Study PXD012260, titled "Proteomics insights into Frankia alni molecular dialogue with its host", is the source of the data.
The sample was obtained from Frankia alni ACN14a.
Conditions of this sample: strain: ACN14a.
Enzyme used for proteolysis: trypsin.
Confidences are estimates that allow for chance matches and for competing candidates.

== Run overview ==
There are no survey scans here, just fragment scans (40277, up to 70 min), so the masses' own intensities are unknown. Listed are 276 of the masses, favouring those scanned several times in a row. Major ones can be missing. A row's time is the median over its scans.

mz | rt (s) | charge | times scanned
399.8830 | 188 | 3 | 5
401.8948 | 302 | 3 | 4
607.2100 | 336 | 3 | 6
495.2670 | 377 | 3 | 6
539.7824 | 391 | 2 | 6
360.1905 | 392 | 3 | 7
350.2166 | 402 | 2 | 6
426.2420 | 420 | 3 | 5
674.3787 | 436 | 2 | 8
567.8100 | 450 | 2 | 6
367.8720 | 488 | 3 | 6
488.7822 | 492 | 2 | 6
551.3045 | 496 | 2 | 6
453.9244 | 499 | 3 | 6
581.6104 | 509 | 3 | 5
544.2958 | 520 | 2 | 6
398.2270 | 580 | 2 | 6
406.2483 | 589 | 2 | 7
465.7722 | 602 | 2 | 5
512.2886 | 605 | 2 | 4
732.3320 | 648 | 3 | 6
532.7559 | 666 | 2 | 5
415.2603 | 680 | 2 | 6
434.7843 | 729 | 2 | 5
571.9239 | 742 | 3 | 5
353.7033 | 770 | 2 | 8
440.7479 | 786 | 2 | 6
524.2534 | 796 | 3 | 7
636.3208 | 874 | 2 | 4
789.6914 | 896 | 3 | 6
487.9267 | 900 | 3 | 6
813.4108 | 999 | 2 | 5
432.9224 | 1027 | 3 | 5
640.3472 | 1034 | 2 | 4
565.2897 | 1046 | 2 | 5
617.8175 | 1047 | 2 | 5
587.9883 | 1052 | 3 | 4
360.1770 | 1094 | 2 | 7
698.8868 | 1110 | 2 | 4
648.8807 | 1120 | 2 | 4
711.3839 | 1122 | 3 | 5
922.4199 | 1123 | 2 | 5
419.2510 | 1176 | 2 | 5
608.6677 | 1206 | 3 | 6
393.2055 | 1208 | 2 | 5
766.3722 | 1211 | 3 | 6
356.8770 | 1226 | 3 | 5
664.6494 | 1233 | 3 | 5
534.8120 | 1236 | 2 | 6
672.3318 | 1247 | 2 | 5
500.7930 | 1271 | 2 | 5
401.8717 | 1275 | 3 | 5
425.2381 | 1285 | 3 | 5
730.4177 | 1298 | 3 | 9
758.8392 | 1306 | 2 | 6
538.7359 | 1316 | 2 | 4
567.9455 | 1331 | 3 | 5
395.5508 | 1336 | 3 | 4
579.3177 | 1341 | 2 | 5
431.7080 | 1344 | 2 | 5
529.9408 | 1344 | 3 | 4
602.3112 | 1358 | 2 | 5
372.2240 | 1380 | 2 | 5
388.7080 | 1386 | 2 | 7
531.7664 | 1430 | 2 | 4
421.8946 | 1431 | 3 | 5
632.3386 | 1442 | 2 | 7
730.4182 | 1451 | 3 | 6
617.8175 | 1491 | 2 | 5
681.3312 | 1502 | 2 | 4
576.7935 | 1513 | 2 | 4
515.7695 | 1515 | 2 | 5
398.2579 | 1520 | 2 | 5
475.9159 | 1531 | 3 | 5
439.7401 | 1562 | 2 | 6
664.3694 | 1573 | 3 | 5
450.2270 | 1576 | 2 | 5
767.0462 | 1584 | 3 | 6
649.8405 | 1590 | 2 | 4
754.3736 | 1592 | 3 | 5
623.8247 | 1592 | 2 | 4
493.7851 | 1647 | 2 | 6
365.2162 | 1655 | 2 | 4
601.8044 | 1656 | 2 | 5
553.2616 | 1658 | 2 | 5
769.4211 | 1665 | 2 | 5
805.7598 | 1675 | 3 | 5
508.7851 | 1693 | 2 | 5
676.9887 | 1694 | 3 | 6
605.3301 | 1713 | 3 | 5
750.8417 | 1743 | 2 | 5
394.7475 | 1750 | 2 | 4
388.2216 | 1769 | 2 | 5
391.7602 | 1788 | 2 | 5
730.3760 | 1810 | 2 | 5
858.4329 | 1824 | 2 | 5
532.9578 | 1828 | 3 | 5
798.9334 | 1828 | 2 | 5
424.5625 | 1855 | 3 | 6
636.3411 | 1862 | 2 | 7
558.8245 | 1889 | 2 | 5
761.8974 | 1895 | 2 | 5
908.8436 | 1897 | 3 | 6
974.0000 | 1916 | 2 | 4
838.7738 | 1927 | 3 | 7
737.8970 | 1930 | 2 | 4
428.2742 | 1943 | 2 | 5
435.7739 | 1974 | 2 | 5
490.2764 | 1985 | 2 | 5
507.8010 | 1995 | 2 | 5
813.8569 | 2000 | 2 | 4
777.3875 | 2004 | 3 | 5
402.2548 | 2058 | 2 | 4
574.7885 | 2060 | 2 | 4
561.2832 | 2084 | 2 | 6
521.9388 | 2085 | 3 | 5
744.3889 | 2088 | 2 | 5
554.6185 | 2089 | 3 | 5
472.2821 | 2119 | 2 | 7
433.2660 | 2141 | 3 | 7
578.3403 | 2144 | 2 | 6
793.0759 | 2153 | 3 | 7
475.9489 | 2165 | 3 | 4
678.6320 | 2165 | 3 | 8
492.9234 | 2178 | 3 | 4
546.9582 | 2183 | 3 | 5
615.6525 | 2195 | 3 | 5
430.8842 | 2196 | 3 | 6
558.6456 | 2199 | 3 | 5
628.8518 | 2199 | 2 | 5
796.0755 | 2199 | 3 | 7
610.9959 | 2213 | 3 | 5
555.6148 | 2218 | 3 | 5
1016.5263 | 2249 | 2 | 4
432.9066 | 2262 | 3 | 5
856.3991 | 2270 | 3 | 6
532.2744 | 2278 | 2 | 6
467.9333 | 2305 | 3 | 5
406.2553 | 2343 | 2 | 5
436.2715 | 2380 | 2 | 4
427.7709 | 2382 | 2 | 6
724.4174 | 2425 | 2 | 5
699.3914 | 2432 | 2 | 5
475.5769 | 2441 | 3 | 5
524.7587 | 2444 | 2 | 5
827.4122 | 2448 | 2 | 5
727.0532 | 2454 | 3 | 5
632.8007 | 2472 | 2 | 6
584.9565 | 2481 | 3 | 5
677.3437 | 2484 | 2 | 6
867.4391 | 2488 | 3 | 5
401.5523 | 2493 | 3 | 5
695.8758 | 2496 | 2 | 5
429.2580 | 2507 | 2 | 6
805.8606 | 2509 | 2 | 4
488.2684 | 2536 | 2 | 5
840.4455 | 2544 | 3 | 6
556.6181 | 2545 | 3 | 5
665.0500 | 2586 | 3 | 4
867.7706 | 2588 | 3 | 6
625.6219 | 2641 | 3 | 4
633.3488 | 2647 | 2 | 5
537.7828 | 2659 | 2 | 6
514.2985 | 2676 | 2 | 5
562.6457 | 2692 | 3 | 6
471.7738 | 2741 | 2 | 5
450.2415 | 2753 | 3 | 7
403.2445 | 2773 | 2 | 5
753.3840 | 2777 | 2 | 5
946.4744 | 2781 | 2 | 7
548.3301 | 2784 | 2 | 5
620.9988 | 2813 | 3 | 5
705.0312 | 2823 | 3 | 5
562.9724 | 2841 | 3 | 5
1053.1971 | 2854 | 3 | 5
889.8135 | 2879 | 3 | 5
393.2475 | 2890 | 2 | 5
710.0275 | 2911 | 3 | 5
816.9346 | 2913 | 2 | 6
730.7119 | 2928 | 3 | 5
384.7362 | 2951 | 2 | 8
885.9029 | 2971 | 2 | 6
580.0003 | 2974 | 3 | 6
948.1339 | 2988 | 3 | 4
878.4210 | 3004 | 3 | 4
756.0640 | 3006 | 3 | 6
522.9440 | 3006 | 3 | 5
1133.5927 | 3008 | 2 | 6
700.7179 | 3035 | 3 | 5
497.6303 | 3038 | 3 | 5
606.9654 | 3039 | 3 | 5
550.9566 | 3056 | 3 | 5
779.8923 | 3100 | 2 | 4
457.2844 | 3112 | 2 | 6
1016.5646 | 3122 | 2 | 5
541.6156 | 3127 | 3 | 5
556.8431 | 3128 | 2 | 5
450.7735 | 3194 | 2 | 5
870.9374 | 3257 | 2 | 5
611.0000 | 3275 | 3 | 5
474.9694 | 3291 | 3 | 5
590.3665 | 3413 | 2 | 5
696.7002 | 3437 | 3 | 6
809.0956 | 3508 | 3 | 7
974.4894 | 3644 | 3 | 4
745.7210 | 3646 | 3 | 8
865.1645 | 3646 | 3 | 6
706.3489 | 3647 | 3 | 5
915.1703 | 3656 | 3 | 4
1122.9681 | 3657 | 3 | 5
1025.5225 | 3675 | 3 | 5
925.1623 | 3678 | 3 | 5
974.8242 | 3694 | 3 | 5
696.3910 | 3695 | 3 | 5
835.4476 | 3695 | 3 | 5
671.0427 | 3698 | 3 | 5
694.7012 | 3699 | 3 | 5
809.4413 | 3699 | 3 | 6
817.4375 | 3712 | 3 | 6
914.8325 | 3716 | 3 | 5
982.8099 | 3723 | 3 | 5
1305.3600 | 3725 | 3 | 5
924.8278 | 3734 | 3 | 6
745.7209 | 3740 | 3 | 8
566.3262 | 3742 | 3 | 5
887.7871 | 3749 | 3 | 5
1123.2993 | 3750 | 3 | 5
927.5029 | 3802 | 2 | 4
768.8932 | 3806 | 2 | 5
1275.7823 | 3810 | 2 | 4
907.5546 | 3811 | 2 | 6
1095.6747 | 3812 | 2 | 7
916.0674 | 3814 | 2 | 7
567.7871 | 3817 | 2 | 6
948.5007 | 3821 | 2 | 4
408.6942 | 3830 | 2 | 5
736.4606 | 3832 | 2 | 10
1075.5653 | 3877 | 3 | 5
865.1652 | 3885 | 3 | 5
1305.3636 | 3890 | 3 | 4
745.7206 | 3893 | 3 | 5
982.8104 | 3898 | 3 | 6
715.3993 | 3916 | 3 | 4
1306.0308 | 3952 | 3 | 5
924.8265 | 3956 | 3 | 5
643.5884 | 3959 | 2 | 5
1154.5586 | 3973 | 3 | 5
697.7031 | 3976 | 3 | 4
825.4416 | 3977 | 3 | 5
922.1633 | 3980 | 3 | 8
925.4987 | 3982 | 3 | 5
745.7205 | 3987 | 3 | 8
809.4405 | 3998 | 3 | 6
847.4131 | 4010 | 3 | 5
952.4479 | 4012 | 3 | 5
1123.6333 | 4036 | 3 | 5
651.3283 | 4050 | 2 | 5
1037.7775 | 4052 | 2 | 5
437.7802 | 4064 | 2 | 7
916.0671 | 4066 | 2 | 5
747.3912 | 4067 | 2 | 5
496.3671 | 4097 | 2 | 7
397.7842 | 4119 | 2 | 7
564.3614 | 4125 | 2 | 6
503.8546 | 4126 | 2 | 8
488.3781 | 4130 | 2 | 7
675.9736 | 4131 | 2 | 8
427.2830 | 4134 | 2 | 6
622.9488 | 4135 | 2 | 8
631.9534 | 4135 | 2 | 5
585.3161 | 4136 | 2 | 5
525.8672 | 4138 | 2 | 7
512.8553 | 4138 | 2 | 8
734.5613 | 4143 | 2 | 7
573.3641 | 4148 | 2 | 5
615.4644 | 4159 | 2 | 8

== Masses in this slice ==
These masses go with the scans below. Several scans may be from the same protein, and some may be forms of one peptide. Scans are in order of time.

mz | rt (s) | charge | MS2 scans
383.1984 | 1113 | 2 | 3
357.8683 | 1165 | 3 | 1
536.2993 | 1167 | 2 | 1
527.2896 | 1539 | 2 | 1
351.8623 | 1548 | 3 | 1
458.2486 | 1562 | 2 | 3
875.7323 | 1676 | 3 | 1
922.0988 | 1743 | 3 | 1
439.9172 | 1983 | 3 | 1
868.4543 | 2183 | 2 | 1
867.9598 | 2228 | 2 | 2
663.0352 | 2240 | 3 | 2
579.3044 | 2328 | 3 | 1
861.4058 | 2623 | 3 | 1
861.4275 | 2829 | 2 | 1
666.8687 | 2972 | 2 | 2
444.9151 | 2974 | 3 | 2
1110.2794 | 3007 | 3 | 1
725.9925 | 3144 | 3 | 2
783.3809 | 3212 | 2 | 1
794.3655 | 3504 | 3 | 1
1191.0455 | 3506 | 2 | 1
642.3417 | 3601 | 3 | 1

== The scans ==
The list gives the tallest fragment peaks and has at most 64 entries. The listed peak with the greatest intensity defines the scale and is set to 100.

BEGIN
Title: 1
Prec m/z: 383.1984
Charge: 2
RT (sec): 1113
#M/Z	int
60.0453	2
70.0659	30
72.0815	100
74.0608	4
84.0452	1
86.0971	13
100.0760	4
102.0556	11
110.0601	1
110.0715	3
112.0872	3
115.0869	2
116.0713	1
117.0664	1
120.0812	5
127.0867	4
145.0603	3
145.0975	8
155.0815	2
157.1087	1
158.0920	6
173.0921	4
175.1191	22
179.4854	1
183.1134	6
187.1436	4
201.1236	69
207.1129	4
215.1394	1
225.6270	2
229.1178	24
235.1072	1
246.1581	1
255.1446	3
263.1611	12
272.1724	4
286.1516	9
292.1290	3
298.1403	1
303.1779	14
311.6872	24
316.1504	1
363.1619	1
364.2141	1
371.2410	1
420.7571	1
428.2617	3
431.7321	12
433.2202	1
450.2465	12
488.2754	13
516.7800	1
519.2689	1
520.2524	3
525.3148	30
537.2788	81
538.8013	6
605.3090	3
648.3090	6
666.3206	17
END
Putative IDs:
1) VESFGAR (confidence 0.99)
Annotation:
175.1191,y1
246.1581,y2
303.1779,y3
450.2465,y4
225.6270,y4(2+)
537.2788,y5
666.3206,y6
229.1178,b2
316.1504,b3
157.1087,y1-H2O
158.0920,y1-NH3
286.1516,y3-NH3
433.2202,y4-NH3
519.2689,y5-H2O
520.2524,y5-NH3
648.3090,y6-H2O
298.1403,b3-H2O
201.1236,a2
207.1129,internal SF-CO
235.1072,internal SF
292.1290,internal SFG
60.0453,imm. S
72.0815,imm. V
84.0452,imm. E-H2O
102.0556,imm. E
112.0872,imm. R-NH3
120.0812,imm. F

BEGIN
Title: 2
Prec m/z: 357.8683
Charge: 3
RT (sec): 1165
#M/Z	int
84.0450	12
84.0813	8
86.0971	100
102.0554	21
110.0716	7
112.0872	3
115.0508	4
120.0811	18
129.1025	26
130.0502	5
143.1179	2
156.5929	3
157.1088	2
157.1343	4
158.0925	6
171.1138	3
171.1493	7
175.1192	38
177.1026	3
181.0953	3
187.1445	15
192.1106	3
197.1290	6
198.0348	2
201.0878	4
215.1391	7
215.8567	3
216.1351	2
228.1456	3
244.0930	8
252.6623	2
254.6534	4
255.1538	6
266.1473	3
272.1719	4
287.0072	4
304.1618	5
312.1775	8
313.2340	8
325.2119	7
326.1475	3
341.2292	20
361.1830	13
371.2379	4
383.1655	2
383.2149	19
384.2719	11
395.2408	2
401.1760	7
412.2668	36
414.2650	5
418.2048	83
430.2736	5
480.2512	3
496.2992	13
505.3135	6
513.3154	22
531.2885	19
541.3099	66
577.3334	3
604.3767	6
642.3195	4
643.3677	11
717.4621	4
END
Putative IDs:
1) RAIAELGGER (confidence 0.99)
Annotation:
175.1192,y1
304.1618,y2
361.1830,y3
181.0953,y3(2+)
418.2048,y4
531.2885,y5
266.1473,y5(2+)
228.1456,b2
341.2292,b3
412.2668,b4
541.3099,b5
157.1088,y1-H2O
158.0925,y1-NH3
401.1760,y4-NH3
642.3195,y6-H2O
395.2408,b4-NH3
313.2340,a3
384.2719,a4
513.3154,a5
115.0508,internal GG
143.1179,internal LG-CO
171.1138,internal LG
201.0878,internal AE
244.0930,internal GGE
84.0450,imm. E-H2O
86.0971,imm. L/I
102.0554,imm. E
112.0872,imm. R-NH3

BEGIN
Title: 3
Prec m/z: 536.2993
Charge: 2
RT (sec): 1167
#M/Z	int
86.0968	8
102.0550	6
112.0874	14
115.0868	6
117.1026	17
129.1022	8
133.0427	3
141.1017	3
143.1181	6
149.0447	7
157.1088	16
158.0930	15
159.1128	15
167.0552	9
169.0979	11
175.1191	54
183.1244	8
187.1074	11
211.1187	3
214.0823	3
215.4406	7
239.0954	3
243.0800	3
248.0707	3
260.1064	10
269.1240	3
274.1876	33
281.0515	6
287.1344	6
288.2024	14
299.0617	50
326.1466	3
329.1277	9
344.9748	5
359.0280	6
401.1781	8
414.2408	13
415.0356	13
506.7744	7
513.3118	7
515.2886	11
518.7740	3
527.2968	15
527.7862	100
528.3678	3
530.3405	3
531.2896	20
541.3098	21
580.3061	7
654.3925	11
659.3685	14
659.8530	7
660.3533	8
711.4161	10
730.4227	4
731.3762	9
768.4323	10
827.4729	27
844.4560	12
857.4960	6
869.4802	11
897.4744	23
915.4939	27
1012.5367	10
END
Same neutral mass as scan 2, in a different charge state and at about the same time. The peaks in common include scan 2's b5, y1 and y5.
Putative IDs:
1) RAIAELGGER (confidence 0.99)
Annotation:
175.1191,y1
531.2896,y5
731.3762,y7
844.4560,y8
915.4939,y9
541.3098,b5
654.3925,b6
711.4161,b7
768.4323,b8
897.4744,b9
157.1088,y1-H2O
158.0930,y1-NH3
287.1344,y2-NH3
401.1781,y4-NH3
211.1187,b2-NH3
513.3118,a5
869.4802,a9
527.2968,prec-H2O(2+)
527.7862,prec-NH3(2+)
86.0968,imm. L/I
102.0550,imm. E
112.0874,imm. R-NH3

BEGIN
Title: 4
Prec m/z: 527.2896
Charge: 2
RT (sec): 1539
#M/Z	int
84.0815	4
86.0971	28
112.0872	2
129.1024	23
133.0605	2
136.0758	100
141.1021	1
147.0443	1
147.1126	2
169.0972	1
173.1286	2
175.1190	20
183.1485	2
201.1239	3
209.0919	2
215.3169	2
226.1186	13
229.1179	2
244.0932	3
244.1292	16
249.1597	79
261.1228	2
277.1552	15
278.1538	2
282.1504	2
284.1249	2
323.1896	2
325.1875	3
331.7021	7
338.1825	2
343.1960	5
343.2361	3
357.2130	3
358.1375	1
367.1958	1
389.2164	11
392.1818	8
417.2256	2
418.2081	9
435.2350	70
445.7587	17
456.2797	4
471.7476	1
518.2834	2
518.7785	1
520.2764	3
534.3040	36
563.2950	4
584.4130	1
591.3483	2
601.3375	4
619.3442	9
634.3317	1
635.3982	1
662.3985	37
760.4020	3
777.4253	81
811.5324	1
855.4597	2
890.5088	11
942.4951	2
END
Putative IDs:
1) YLDKVPYR (confidence 0.99)
Annotation:
175.1190,y1
338.1825,y2
435.2350,y3
534.3040,y4
662.3985,y5
331.7021,y5(2+)
777.4253,y6
389.2164,y6(2+)
890.5088,y7
445.7587,y7(2+)
277.1552,b2
392.1818,b3
520.2764,b4
619.3442,b5
417.2256,y3-H2O
418.2081,y3-NH3
323.1896,y5-NH3(2+)
760.4020,y6-NH3
601.3375,b5-H2O
249.1597,a2
591.3483,a5
518.2834,prec-H2O(2+)
518.7785,prec-NH3(2+)
201.1239,internal LD-CO
229.1179,internal LD
244.1292,internal DK
261.1228,internal PY
343.1960,internal DKV
357.2130,internal LDK
456.2797,internal LDKV
84.0815,imm. K-NH3
86.0971,imm. L/I
112.0872,imm. R-NH3
136.0758,imm. Y

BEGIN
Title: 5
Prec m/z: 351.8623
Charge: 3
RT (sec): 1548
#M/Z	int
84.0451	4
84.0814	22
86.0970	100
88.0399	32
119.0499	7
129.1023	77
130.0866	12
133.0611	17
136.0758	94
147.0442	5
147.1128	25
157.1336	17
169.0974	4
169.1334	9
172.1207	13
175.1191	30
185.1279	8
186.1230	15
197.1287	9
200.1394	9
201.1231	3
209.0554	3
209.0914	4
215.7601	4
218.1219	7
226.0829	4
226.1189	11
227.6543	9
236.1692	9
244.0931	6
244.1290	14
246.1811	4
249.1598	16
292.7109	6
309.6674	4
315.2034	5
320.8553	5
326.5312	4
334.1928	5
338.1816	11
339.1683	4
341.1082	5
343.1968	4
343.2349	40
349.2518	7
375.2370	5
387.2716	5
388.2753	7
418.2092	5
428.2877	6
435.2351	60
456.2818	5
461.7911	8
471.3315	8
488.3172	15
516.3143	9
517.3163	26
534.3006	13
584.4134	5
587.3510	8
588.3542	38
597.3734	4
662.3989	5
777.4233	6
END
The same neutral mass as scan 4, at another charge and at about the same time. Recurring here: that scan's y1, y2, y3, y4, y5 and y6.
Putative IDs:
1) YLDKVPYR (confidence 0.99)
Annotation:
175.1191,y1
338.1816,y2
435.2351,y3
218.1219,y3(2+)
534.3006,y4
662.3989,y5
777.4233,y6
418.2092,y3-NH3
249.1598,a2
343.1968,internal DKV
456.2818,internal LDKV
84.0814,imm. K-NH3
86.0970,imm. L/I
88.0399,imm. D
136.0758,imm. Y

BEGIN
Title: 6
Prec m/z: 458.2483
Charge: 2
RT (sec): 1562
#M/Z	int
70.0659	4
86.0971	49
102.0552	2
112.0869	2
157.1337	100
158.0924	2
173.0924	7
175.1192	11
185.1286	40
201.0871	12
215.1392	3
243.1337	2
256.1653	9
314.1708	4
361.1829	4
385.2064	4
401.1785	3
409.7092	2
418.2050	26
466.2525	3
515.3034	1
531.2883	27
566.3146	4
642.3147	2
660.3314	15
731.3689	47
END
Against scan 2, the neutral mass is about 156.10 Da lighter. Recurring here: that scan's y1, y3, y4 and y5. Moved by the same mass: that scan's b3 to 185.1286 (b2 here), b4 to 256.1653 (b3 here), b5 to 385.2064 (b4 here).
Putative IDs:
1) AIAELGGER (confidence 0.95)
Annotation:
175.1192,y1
361.1829,y3
418.2050,y4
531.2883,y5
660.3314,y6
731.3689,y7
185.1286,b2
256.1653,b3
385.2064,b4
158.0924,y1-NH3
401.1785,y4-NH3
642.3147,y6-H2O
157.1337,a2
173.0924,internal AE-CO
201.0871,internal AE
215.1392,internal EL-CO
243.1337,internal EL
314.1708,internal IAE
86.0971,imm. L/I
102.0552,imm. E
112.0869,imm. R-NH3

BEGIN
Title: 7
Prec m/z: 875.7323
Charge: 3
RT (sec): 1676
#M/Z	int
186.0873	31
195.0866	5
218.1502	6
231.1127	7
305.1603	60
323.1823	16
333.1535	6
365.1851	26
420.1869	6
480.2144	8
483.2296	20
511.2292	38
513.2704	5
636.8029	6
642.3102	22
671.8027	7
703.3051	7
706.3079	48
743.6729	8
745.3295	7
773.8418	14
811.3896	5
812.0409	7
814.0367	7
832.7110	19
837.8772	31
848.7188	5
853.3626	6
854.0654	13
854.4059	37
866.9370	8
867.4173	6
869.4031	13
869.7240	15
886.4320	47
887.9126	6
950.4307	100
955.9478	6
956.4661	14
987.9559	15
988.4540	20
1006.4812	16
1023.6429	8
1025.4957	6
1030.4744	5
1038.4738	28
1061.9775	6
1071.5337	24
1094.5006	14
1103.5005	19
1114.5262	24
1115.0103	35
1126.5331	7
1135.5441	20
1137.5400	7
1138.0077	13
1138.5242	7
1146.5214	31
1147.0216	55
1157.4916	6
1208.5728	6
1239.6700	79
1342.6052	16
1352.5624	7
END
Putative IDs:
1) GAGFSETSDKEGWHGKPFPEDM[Oxidation]AK via the M+1 peak (confidence 0.99)
Annotation:
218.1502,y2
365.1851,y3
480.2144,y4
706.3079,y6
853.3626,y7
950.4307,y8
1135.5441,y10
636.8029,y11(2+)
987.9559,y17(2+)
1038.4738,y18(2+)
1146.5214,y20(2+)
832.7110,y22(3+)
186.0873,b3
333.1535,b4
420.1869,b5
1352.5624,b13
745.3295,b14(2+)
773.8418,b15(2+)
837.8772,b16(2+)
642.3102,y6-CH4SO
886.4320,y8-CH4SO
1006.4812,y18-CH4SO(2+)
1094.5006,y19-NH3(2+)
1138.0077,y20-NH3(2+)
305.1603,a4
854.0654,prec-CH4SO(3+)
869.4031,prec-H2O(3+)
869.7240,prec-NH3(3+)
323.1823,internal HGK
854.4059,prec-CH4SO(3+) M+1
988.4540,y17(2+) M+1
1147.0216,y20(2+) M+1

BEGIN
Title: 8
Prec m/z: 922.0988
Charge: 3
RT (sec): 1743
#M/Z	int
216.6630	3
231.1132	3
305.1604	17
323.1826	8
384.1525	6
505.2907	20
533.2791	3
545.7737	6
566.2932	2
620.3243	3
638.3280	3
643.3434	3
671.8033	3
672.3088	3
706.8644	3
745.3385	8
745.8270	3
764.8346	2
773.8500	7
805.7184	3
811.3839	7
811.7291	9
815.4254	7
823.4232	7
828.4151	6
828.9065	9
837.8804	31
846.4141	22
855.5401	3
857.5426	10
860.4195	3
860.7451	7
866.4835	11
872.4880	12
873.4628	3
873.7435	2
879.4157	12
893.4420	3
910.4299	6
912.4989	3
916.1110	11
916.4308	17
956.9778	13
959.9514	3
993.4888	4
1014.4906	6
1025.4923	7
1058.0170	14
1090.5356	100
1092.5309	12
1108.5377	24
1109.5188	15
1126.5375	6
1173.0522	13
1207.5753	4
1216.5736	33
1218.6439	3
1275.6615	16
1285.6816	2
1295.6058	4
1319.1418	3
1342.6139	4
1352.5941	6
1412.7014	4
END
Putative IDs:
1) GAGFSETSDKEGWHGKPFPEDMAKR (confidence 0.99)
Annotation:
505.2907,y4
620.3243,y5
846.4141,y7
993.4888,y8
1090.5356,y9
545.7737,y9(2+)
1218.6439,y10
1275.6615,y11
638.3280,y11(2+)
1412.7014,y12
706.8644,y12(2+)
828.4151,y14(2+)
956.9778,y16(2+)
1014.4906,y17(2+)
1058.0170,y18(2+)
1108.5377,y19(2+)
1173.0522,y20(2+)
1216.5736,y21(2+)
879.4157,y23(3+)
1352.5941,b13
745.3385,b14(2+)
773.8500,b15(2+)
837.8804,b16(2+)
959.9514,b18(2+)
1295.6058,b24(2+)
1207.5753,y21-H2O(2+)
764.8346,b15-H2O(2+)
916.1110,prec-H2O(3+)
916.4308,prec-NH3(3+)
323.1826,internal HGK
672.3088,internal PEDMAK

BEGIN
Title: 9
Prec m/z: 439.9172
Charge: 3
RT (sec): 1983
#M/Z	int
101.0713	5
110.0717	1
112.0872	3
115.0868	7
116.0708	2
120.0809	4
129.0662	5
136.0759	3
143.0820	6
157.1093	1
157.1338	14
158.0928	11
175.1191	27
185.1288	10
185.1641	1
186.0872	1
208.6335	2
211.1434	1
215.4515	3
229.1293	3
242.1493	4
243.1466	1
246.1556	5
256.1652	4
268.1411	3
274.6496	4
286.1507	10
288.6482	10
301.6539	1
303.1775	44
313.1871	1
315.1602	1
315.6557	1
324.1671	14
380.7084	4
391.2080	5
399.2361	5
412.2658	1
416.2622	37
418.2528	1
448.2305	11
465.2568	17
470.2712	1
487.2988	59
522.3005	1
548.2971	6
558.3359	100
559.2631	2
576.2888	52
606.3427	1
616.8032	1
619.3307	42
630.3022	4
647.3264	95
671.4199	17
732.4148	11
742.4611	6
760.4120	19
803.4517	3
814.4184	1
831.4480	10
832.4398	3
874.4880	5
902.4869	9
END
Putative IDs:
1) RAYGQALAALGAR (confidence 0.99)
Annotation:
175.1191,y1
246.1556,y2
303.1775,y3
416.2622,y4
208.6335,y4(2+)
487.2988,y5
558.3359,y6
671.4199,y7
742.4611,y8
391.2080,b3
448.2305,b4
576.2888,b5
288.6482,b5(2+)
647.3264,b6
324.1671,b6(2+)
760.4120,b7
380.7084,b7(2+)
831.4480,b8
902.4869,b9
157.1093,y1-H2O
158.0928,y1-NH3
229.1293,y2-NH3
286.1507,y3-NH3
399.2361,y4-NH3
470.2712,y5-NH3
559.2631,b5-NH3
630.3022,b6-NH3
315.1602,b6-H2O(2+)
315.6557,b6-NH3(2+)
814.4184,b8-NH3
548.2971,a5
619.3307,a6
732.4148,a7
803.4517,a8
874.4880,a9
115.0868,internal AA-CO
129.0662,internal GA
143.0820,internal AA
157.1338,internal AL-CO
185.1288,internal AL
186.0872,internal GQ
242.1493,internal ALG
256.1652,internal ALA
313.1871,internal QAL
101.0713,imm. Q
112.0872,imm. R-NH3
136.0759,imm. Y

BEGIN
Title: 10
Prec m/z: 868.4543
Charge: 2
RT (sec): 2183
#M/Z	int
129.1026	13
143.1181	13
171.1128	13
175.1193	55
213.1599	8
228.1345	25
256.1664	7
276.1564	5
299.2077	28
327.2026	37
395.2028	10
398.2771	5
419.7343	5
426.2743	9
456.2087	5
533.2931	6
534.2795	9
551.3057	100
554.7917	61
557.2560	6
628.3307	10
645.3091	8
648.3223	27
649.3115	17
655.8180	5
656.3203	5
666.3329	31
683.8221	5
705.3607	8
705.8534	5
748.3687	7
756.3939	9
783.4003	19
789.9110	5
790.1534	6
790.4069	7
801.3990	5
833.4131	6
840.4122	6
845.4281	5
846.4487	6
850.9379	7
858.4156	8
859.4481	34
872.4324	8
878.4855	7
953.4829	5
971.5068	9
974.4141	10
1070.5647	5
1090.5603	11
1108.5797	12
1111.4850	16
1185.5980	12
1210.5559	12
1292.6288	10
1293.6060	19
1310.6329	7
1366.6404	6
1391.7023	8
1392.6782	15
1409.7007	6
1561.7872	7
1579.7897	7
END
Putative IDs:
1) AVGVVSDTELVN[Deamidated]GYRR (confidence 0.99)
Annotation:
175.1193,y1
551.3057,y4
666.3329,y5
878.4855,y7
1108.5797,y9
554.7917,y9(2+)
1310.6329,y11
655.8180,y11(2+)
1409.7007,y12
705.3607,y12(2+)
783.4003,y14(2+)
171.1128,b2
228.1345,b3
327.2026,b4
426.2743,b5
628.3307,b7
858.4156,b9
971.5068,b10
1070.5647,b11
1185.5980,b12
1561.7872,b15
533.2931,y4-H2O
534.2795,y4-NH3
649.3115,y5-NH3
748.3687,y6-NH3
1090.5603,y9-H2O
1292.6288,y11-H2O
1293.6060,y11-NH3
1391.7023,y12-H2O
1392.6782,y12-NH3
840.4122,b9-H2O
143.1181,a2
299.2077,a4
398.2771,a5
859.4481,prec-H2O(2+)
213.1599,internal LV
256.1664,internal VGV
656.3203,y11(2+) M+1

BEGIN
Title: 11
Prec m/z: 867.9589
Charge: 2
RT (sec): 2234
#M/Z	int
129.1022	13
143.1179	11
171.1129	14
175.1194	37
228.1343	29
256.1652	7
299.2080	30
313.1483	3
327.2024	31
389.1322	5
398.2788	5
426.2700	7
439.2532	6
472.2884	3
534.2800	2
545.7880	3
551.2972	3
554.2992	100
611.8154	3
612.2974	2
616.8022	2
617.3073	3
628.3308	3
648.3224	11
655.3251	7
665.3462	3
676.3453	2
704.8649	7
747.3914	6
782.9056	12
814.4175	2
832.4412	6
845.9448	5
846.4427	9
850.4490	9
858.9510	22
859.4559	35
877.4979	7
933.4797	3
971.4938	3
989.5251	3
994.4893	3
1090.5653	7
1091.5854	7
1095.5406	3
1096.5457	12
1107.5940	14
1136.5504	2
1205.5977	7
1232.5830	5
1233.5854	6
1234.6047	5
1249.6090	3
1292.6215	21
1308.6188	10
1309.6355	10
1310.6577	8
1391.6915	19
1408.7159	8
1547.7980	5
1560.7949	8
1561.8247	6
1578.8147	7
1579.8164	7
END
Compared with scan 10, the neutral mass is about 0.99 Da lighter. The peaks in common include scan 10's b2, b3, b4, b5, b7, b10, y1 and y4. Moved by the same mass, divided by the ion's charge: scan 10's b15 to 1560.7949, y5 to 665.3462, y7 to 877.4979, y9 to 1107.5940, y9(2+) to 554.2992.
Putative IDs:
1) AVGVVSDTELVNGYRR (confidence 0.99)
Annotation:
175.1194,y1
551.2972,y4
665.3462,y5
877.4979,y7
1107.5940,y9
554.2992,y9(2+)
611.8154,y10(2+)
1309.6355,y11
655.3251,y11(2+)
1408.7159,y12
704.8649,y12(2+)
782.9056,y14(2+)
832.4412,y15(2+)
171.1129,b2
228.1343,b3
327.2024,b4
426.2700,b5
628.3308,b7
971.4938,b10
1560.7949,b15
534.2800,y4-NH3
648.3224,y5-NH3
747.3914,y6-NH3
989.5251,y8-NH3
1090.5653,y9-NH3
545.7880,y9-NH3(2+)
1205.5977,y10-NH3
1292.6215,y11-NH3
1391.6915,y12-NH3
1547.7980,y14-NH3
143.1179,a2
299.2080,a4
398.2788,a5
858.9510,prec-H2O(2+)
859.4559,prec-NH3(2+)
256.1652,internal VGV

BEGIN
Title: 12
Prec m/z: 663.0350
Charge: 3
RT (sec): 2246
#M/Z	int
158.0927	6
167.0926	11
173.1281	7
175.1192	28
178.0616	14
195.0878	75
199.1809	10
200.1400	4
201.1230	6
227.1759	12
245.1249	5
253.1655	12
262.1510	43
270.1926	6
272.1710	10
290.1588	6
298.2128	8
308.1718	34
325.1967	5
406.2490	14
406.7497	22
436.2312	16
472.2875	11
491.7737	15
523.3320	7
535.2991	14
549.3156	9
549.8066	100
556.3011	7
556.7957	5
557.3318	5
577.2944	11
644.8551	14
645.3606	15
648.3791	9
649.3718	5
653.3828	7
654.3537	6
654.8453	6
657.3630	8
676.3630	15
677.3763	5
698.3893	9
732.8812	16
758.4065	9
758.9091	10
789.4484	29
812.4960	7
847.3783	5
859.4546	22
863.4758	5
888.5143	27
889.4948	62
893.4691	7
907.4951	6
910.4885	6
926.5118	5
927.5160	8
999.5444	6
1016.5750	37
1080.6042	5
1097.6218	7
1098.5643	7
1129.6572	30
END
Putative IDs:
1) IRGPVPGPDFPRPEPISR (confidence 0.90)
Annotation:
175.1192,y1
262.1510,y2
472.2875,y4
698.3893,y6
549.8066,y9(2+)
732.8812,y13(2+)
859.4546,y16(2+)
270.1926,b2
523.3320,b5
889.4948,b9
645.3606,b12(2+)
758.4065,b14(2+)
863.4758,b16(2+)
158.0927,y1-NH3
245.1249,y2-NH3
1080.6042,y9-H2O
253.1655,b2-NH3
657.3630,prec-NH3(3+)
173.1281,internal IS-CO
201.1230,internal IS
758.9091,b14(2+) M+1

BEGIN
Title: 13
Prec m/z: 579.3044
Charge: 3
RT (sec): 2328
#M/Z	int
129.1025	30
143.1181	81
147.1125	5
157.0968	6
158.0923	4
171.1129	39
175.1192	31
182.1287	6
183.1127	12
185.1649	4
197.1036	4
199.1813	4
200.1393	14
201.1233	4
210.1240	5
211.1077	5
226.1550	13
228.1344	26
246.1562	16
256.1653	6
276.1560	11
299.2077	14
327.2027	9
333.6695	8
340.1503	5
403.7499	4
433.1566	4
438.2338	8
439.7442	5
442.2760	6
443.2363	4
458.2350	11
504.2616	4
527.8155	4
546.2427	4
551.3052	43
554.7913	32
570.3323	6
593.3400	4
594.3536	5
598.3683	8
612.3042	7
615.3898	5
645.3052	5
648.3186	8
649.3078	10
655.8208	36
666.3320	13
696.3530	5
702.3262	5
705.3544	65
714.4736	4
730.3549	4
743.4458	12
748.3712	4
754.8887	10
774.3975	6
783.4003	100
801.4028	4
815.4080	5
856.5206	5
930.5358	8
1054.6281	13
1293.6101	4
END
The same neutral mass as scan 10, in a different charge state, but 2 min later. The peaks in common include that scan's b4, y1, y4, y5, y9(2+), y11(2+), y12(2+) and y14(2+).
Putative IDs:
1) AVGVVSDTELVN[Deamidated]GYRR (confidence 0.99)
Annotation:
175.1192,y1
551.3052,y4
276.1560,y4(2+)
666.3320,y5
333.6695,y5(2+)
439.7442,y7(2+)
554.7913,y9(2+)
612.3042,y10(2+)
655.8208,y11(2+)
705.3544,y12(2+)
754.8887,y13(2+)
783.4003,y14(2+)
171.1129,b2
228.1344,b3
327.2027,b4
158.0923,y1-NH3
649.3078,y5-NH3
748.3712,y6-NH3
1293.6101,y11-NH3
696.3530,y12-H2O(2+)
774.3975,y14-H2O(2+)
210.1240,b3-H2O
143.1181,a2
200.1393,a3
299.2077,a4
129.1025,internal VG-CO
157.0968,internal VG
256.1653,internal VGV
433.1566,internal SDTE

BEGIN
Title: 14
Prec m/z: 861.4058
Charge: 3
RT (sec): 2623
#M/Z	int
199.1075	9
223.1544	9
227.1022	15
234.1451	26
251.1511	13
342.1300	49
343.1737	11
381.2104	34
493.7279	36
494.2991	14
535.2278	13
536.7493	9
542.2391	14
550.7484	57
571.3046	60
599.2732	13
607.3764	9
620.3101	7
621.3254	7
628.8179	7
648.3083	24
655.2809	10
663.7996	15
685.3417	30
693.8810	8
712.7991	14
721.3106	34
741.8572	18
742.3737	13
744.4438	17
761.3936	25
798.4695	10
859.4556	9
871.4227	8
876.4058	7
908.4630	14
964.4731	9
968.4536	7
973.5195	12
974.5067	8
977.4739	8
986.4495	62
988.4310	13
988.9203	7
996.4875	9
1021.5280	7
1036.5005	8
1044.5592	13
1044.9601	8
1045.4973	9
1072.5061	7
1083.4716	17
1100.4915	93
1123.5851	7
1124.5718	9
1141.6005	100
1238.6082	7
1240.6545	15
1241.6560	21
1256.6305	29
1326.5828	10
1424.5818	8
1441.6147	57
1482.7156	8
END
Putative IDs:
1) HLRYDWDNPEDPANDHLIFSK (confidence 0.99)
Annotation:
234.1451,y2
381.2104,y3
494.2991,y4
607.3764,y5
744.4438,y6
859.4556,y7
973.5195,y8
1044.5592,y9
1141.6005,y10
571.3046,y10(2+)
1256.6305,y11
628.8179,y11(2+)
1482.7156,y13
741.8572,y13(2+)
251.1511,b2
685.3417,b5
343.1737,b5(2+)
871.4227,b6
986.4495,b7
493.7279,b7(2+)
1100.4915,b8
550.7484,b8(2+)
599.2732,b9(2+)
1326.5828,b10
663.7996,b10(2+)
1441.6147,b11
721.3106,b11(2+)
988.4310,b16(2+)
1044.9601,b17(2+)
1123.5851,y10-H2O
1124.5718,y10-NH3
1238.6082,y11-H2O
620.3101,y11-NH3(2+)
968.4536,b7-H2O
1083.4716,b8-NH3
542.2391,b8-NH3(2+)
655.2809,b10-NH3(2+)
1424.5818,b11-NH3
712.7991,b11-NH3(2+)
223.1544,a2
199.1075,internal PE-CO
227.1022,internal PE
342.1300,internal PED
535.2278,internal PANDH
648.3083,internal PANDHL

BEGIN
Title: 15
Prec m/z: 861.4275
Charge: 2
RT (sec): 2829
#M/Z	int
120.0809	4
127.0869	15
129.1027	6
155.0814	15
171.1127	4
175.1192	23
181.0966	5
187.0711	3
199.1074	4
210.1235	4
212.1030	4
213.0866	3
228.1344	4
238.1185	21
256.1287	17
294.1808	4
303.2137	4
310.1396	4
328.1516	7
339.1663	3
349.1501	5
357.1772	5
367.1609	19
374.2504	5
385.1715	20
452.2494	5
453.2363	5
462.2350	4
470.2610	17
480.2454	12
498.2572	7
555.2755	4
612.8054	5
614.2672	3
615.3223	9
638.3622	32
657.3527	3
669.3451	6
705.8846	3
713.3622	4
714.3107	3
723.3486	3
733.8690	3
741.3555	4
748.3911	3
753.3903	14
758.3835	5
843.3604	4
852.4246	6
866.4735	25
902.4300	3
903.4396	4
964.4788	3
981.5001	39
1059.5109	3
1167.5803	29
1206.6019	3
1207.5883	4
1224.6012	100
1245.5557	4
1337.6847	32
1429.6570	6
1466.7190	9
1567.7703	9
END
Putative IDs:
1) GPTELGWDLDTYAKR (confidence 0.99)
Annotation:
175.1192,y1
303.2137,y2
374.2504,y3
638.3622,y5
753.3903,y6
866.4735,y7
981.5001,y8
1167.5803,y9
1224.6012,y10
612.8054,y10(2+)
1337.6847,y11
669.3451,y11(2+)
1466.7190,y12
733.8690,y12(2+)
1567.7703,y13
155.0814,b2
256.1287,b3
385.1715,b4
498.2572,b5
555.2755,b6
741.3555,b7
964.4788,y8-NH3
1206.6019,y10-H2O
238.1185,b3-H2O
367.1609,b4-H2O
480.2454,b5-H2O
723.3486,b7-H2O
127.0869,a2
228.1344,a3
357.1772,a4
470.2610,a5
713.3622,a7
852.4246,prec-H2O(2+)
171.1127,internal LG
181.0966,internal PT-H2O
199.1074,internal PT
310.1396,internal PTE-H2O
328.1516,internal PTE

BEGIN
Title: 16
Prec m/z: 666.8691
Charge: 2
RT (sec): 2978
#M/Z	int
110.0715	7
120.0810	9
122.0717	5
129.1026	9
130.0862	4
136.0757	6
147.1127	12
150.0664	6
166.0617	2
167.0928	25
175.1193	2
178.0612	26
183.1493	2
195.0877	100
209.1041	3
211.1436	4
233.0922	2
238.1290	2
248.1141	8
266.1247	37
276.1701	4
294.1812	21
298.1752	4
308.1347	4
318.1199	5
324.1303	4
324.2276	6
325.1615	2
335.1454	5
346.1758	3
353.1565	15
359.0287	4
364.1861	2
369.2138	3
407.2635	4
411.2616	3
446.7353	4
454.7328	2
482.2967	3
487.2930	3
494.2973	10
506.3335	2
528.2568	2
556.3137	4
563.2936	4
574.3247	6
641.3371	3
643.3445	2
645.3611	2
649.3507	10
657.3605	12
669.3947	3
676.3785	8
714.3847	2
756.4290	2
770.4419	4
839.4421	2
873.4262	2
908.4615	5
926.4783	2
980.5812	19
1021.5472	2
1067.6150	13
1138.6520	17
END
Putative IDs:
1) GHASPLIYSIFK (confidence 0.99)
Annotation:
147.1127,y1
294.1812,y2
407.2635,y3
494.2973,y4
657.3605,y5
770.4419,y6
980.5812,y8
1067.6150,y9
1138.6520,y10
195.0877,b2
266.1247,b3
353.1565,b4
563.2936,b6
676.3785,b7
839.4421,b8
926.4783,b9
129.1026,y1-H2O
130.0862,y1-NH3
276.1701,y2-H2O
248.1141,b3-H2O
335.1454,b4-H2O
908.4615,b9-H2O
454.7328,b9-H2O(2+)
1021.5472,b10-H2O
167.0928,a2
238.1290,a3
325.1615,a4
183.1493,internal PL-CO
209.1041,internal HA
211.1436,internal PL
298.1752,internal SPL
324.2276,internal PLI
346.1758,internal IYS-H2O
364.1861,internal IYS
369.2138,internal ASPL
411.2616,internal SPLI
487.2930,internal PLIY
574.3247,internal PLIYS
110.0715,imm. H
120.0810,imm. F
136.0757,imm. Y

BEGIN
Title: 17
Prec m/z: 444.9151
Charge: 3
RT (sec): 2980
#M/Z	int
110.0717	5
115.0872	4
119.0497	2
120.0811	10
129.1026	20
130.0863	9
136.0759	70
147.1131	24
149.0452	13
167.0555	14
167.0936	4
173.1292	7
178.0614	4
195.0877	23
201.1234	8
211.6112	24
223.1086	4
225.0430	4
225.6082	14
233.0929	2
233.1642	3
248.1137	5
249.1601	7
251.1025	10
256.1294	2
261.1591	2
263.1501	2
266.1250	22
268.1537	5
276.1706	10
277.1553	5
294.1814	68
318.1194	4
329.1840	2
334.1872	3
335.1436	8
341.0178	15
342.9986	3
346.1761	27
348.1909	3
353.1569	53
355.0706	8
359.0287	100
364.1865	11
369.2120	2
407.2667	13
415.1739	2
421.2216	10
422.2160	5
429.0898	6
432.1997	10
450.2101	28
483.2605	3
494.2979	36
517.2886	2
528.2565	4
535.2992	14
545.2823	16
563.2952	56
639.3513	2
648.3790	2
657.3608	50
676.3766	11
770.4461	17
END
Same neutral mass as scan 16, at another charge and at about the same time. Shared peaks include scan 16's b6, b7, y1, y2, y3, y4, y5 and y6.
Putative IDs:
1) GHASPLIYSIFK (confidence 0.99)
Annotation:
147.1131,y1
294.1814,y2
407.2667,y3
494.2979,y4
657.3608,y5
329.1840,y5(2+)
770.4461,y6
195.0877,b2
266.1250,b3
353.1569,b4
450.2101,b5
225.6082,b5(2+)
563.2952,b6
676.3766,b7
129.1026,y1-H2O
130.0863,y1-NH3
276.1706,y2-H2O
277.1553,y2-NH3
639.3513,y5-H2O
248.1137,b3-H2O
335.1436,b4-H2O
432.1997,b5-H2O
545.2823,b6-H2O
167.0936,a2
422.2160,a5
535.2992,a6
648.3790,a7
173.1292,internal SI-CO
201.1234,internal SI
223.1086,internal YS-CO
233.0929,internal YS-H2O
233.1642,internal IF-CO
251.1025,internal YS
256.1294,internal ASP
261.1591,internal IF
346.1761,internal IYS-H2O
348.1909,internal SIF
364.1865,internal IYS
369.2120,internal ASPL
110.0717,imm. H
120.0811,imm. F
136.0759,imm. Y

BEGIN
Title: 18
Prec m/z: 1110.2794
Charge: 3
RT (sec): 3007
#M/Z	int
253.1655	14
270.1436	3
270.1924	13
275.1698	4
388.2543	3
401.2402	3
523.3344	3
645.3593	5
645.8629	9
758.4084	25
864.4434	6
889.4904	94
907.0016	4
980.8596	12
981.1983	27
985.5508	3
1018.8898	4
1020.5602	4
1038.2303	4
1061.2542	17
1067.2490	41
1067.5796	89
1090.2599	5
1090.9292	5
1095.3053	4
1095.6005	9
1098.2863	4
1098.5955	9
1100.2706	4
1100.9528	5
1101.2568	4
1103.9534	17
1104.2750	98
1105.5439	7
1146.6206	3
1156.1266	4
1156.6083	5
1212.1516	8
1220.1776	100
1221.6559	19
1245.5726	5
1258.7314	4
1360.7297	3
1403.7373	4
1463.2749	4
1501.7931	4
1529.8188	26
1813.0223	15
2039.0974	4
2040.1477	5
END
Putative IDs:
1) IRGPVPGPDFPRPEPISRPAITLPSYELGAK via the M+1 peak (confidence 0.90)
Annotation:
275.1698,y3
388.2543,y4
864.4434,y8
1813.0223,y17
2039.0974,y19
1146.6206,y21(2+)
1220.1776,y22(2+)
1529.8188,y29(2+)
270.1924,b2
523.3344,b5
889.4904,b9
645.3593,b12(2+)
758.4084,b14(2+)
907.0016,b17(2+)
253.1655,b2-NH3
1103.9534,prec-H2O(3+)
1104.2750,prec-NH3(3+)
645.8629,b12(2+) M+1

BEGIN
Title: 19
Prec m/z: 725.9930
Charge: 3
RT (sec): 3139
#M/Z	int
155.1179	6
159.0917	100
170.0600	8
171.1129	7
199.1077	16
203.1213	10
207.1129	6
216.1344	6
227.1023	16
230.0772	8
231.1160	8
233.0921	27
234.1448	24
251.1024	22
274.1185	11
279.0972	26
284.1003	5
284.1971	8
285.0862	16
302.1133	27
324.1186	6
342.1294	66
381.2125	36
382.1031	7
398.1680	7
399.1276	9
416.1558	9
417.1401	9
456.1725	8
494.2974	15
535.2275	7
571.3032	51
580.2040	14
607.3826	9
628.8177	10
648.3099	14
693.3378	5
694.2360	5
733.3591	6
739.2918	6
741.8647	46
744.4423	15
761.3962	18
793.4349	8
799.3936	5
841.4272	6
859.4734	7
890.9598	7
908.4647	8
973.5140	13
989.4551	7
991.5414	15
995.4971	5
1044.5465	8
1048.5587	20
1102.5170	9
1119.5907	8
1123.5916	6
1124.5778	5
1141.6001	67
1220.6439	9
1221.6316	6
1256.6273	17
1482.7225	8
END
Relative to scan 14, the neutral mass is about 406.24 Da lighter. Shared peaks include scan 14's y8, y9, y10, y10(2+), y11, y11(2+), y13 and y13(2+). Moved by the same mass: that scan's b5 to 279.0972 (b2 here), b7 to 580.2040 (b4 here).
Putative IDs:
1) YDWDNPEDPANDHLIFSK (confidence 0.99)
Annotation:
234.1448,y2
381.2125,y3
494.2974,y4
607.3826,y5
744.4423,y6
859.4734,y7
973.5140,y8
1044.5465,y9
1141.6001,y10
571.3032,y10(2+)
1256.6273,y11
628.8177,y11(2+)
693.3378,y12(2+)
1482.7225,y13
741.8647,y13(2+)
279.0972,b2
580.2040,b4
216.1344,y2-H2O
1123.5916,y10-H2O
1124.5778,y10-NH3
251.1024,a2
199.1077,internal PE-CO
227.1023,internal PE
230.0772,internal DN
274.1185,internal DW-CO
302.1133,internal DW
324.1186,internal PED-H2O
342.1294,internal PED
398.1680,internal DPAN
416.1558,internal WDN
417.1401,internal DWD
456.1725,internal DNPE
535.2275,internal PANDH
648.3099,internal PANDHL
159.0917,imm. W

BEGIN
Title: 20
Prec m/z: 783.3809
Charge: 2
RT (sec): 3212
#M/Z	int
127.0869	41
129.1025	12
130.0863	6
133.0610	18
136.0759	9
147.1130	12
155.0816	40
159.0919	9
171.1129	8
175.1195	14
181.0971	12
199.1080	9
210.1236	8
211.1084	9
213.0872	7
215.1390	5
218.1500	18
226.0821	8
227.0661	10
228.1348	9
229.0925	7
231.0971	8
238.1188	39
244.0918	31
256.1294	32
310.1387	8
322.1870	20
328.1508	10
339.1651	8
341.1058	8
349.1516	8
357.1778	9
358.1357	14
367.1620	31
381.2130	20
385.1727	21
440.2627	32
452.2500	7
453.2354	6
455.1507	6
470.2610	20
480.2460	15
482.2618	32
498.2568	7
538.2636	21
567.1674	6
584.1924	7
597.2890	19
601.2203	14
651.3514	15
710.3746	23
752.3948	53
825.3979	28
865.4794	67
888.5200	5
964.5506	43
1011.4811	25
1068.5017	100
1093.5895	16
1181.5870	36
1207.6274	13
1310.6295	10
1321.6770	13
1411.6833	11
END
Against scan 15, the neutral mass is about 156.09 Da lighter. Shared peaks include scan 15's b2, b3, b4 and b5. Shifted by that mass: that scan's y3 to 218.1500 (y2 here), y5 to 482.2618 (y4 here), y6 to 597.2890 (y5 here), y7 to 710.3746 (y6 here), y8 to 825.3979 (y7 here).
Putative IDs:
1) GPTELGWDLDTYAK (confidence 0.99)
Annotation:
147.1130,y1
218.1500,y2
381.2130,y3
482.2618,y4
597.2890,y5
710.3746,y6
825.3979,y7
1011.4811,y8
1068.5017,y9
1181.5870,y10
1310.6295,y11
1411.6833,y12
155.0816,b2
256.1294,b3
385.1727,b4
498.2568,b5
129.1025,y1-H2O
130.0863,y1-NH3
238.1188,b3-H2O
367.1620,b4-H2O
480.2460,b5-H2O
127.0869,a2
228.1348,a3
357.1778,a4
470.2610,a5
171.1129,internal LG
181.0971,internal PT-H2O
199.1080,internal PT
213.0872,internal TE-H2O
231.0971,internal TE
310.1387,internal PTE-H2O
328.1508,internal PTE
136.0759,imm. Y
159.0919,imm. W

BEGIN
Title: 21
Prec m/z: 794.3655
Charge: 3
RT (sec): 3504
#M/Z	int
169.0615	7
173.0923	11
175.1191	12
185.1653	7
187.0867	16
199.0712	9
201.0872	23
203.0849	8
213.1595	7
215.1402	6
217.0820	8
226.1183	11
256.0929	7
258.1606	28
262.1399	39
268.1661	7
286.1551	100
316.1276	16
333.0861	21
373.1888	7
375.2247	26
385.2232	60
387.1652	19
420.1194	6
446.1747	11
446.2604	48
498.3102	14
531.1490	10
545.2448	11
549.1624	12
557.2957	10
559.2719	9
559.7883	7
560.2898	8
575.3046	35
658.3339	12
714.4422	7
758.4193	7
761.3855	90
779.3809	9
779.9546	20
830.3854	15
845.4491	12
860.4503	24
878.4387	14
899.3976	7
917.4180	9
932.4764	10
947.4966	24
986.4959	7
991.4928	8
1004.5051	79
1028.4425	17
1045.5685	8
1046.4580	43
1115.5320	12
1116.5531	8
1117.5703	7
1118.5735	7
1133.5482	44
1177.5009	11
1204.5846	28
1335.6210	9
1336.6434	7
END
Putative IDs:
1) VWVIC[Carbamidomethyl]GDSEMAEGSVWEALDK (confidence 0.99)
Annotation:
262.1399,y2
375.2247,y3
446.2604,y4
575.3046,y5
761.3855,y6
860.4503,y7
1004.5051,y9
1133.5482,y10
1204.5846,y11
1335.6210,y12
286.1551,b2
385.2232,b3
498.3102,b4
658.3339,b5
830.3854,b7
917.4180,b8
1046.4580,b9
1177.5009,b10
557.2957,y5-H2O
986.4959,y9-H2O
1115.5320,y10-H2O
1028.4425,b9-H2O
258.1606,a2
173.0923,internal AE-CO
185.1653,internal VI-CO
199.0712,internal SE-H2O
201.0872,internal AE
203.0849,internal MA
213.1595,internal VI
217.0820,internal SE
316.1276,internal WE
333.0861,internal C[Carbamidomethyl]GD
373.1888,internal VIC[Carbamidomethyl]
387.1652,internal WEA
420.1194,internal C[Carbamidomethyl]GDS
559.2719,internal WVIC[Carbamidomethyl]

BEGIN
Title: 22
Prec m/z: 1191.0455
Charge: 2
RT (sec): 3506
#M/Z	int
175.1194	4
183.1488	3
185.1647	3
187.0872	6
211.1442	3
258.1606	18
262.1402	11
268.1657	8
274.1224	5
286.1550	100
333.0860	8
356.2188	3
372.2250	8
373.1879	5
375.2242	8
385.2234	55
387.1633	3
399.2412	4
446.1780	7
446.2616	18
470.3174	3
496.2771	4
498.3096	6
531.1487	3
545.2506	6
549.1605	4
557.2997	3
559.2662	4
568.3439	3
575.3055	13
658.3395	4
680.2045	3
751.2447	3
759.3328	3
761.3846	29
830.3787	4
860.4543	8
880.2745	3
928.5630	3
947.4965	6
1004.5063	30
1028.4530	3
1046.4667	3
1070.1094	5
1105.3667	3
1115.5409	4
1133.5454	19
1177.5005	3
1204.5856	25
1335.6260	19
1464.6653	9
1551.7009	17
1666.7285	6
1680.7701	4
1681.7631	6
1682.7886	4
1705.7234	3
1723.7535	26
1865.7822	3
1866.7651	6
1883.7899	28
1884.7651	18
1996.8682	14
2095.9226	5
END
The same neutral mass as scan 21, in a different charge state and at about the same time. Recurring here: scan 21's y4, y5, y6, y7, y9, y10, y11 and y12.
Putative IDs:
1) VWVIC[Carbamidomethyl]GDSEMAEGSVWEALDK (confidence 0.99)
Annotation:
262.1402,y2
375.2242,y3
446.2616,y4
575.3055,y5
761.3846,y6
860.4543,y7
1004.5063,y9
1133.5454,y10
1204.5856,y11
1335.6260,y12
1464.6653,y13
1551.7009,y14
1666.7285,y15
1723.7535,y16
1883.7899,y17
1996.8682,y18
2095.9226,y19
286.1550,b2
385.2234,b3
498.3096,b4
658.3395,b5
830.3787,b7
1046.4667,b9
1177.5005,b10
557.2997,y5-H2O
1115.5409,y10-H2O
1705.7234,y16-H2O
1865.7822,y17-H2O
1866.7651,y17-NH3
1028.4530,b9-H2O
258.1606,a2
274.1224,internal IC[Carbamidomethyl]
333.0860,internal C[Carbamidomethyl]GD
373.1879,internal VIC[Carbamidomethyl]
399.2412,internal WVI

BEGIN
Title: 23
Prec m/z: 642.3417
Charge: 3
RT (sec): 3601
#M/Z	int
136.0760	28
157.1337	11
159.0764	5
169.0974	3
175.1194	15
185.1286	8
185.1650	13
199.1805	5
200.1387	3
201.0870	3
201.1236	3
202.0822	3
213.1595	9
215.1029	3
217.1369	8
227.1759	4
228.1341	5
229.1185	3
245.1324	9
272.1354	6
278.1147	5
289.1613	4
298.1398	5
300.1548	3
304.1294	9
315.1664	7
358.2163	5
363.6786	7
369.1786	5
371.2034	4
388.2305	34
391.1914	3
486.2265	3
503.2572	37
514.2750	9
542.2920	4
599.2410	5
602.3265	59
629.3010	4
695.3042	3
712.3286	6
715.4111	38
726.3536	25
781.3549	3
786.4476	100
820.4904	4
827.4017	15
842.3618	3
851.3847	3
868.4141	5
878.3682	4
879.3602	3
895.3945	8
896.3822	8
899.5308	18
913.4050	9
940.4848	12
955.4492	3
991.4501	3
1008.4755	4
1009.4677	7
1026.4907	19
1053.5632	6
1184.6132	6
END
Putative IDs:
1) ASYYNLSNLIAIVDVNR (confidence 0.99)
Annotation:
175.1194,y1
289.1613,y2
388.2305,y3
503.2572,y4
602.3265,y5
715.4111,y6
786.4476,y7
899.5308,y8
159.0764,b2
599.2410,b5
712.3286,b6
913.4050,b8
1026.4907,b9
272.1354,y2-NH3
371.2034,y3-NH3
486.2265,y4-NH3
304.1294,b3-H2O
695.3042,b6-NH3
781.3549,b7-H2O
895.3945,b8-H2O
896.3822,b8-NH3
1008.4755,b9-H2O
1009.4677,b9-NH3
157.1337,internal IA-CO
185.1286,internal IA
185.1650,internal IV-CO
199.1805,internal LI-CO
200.1387,internal NL-CO
201.1236,internal LS
202.0822,internal SN
213.1595,internal IV
215.1029,internal VD
227.1759,internal LI
228.1341,internal NL
278.1147,internal YN
315.1664,internal NLS
136.0760,imm. Y

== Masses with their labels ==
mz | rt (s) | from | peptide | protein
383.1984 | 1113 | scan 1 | VESFGAR | tktB
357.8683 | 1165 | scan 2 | RAIAELGGER | tktB
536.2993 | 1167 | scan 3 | RAIAELGGER | tktB
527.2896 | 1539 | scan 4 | YLDKVPYR | tktB
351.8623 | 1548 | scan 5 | YLDKVPYR | tktB
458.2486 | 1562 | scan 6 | AIAELGGER | tktB
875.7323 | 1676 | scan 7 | GAGFSETSDKEGWHGKPFPEDM[Oxidation]AK via the M+1 peak | tktB
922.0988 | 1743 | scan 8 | GAGFSETSDKEGWHGKPFPEDMAKR | tktB
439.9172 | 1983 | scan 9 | RAYGQALAALGAR | tktB
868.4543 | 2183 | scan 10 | AVGVVSDTELVN[Deamidated]GYRR | tktB
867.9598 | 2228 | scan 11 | AVGVVSDTELVNGYRR | tktB
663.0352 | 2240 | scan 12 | IRGPVPGPDFPRPEPISR | tktB
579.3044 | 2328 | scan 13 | AVGVVSDTELVN[Deamidated]GYRR | tktB
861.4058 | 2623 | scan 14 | HLRYDWDNPEDPANDHLIFSK | tktB
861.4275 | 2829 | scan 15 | GPTELGWDLDTYAKR | tktB
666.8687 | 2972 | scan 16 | GHASPLIYSIFK | tktB
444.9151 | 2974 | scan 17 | GHASPLIYSIFK | tktB
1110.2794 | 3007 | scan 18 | IRGPVPGPDFPRPEPISRPAITLPSYELGAK via the M+1 peak | tktB
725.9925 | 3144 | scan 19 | YDWDNPEDPANDHLIFSK | tktB
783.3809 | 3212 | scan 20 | GPTELGWDLDTYAK | tktB
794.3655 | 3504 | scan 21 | VWVIC[Carbamidomethyl]GDSEMAEGSVWEALDK | tktB
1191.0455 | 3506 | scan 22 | VWVIC[Carbamidomethyl]GDSEMAEGSVWEALDK | tktB
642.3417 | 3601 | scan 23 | ASYYNLSNLIAIVDVNR | tktB

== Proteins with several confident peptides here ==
- Scans 1, 2, 3, 4, 5, 6, 7, 8, 9, 10, 11, 12, 13, 14, 15, 16, 17, 18, 19, 20, 21, 22 and 23: 17 peptides of Transketolase (TK) (tktB, Q0RP63). These scans cover residues 14-62, 101-146, 151-172, 207-240, 244-274 and 279-291 of its 580 residues.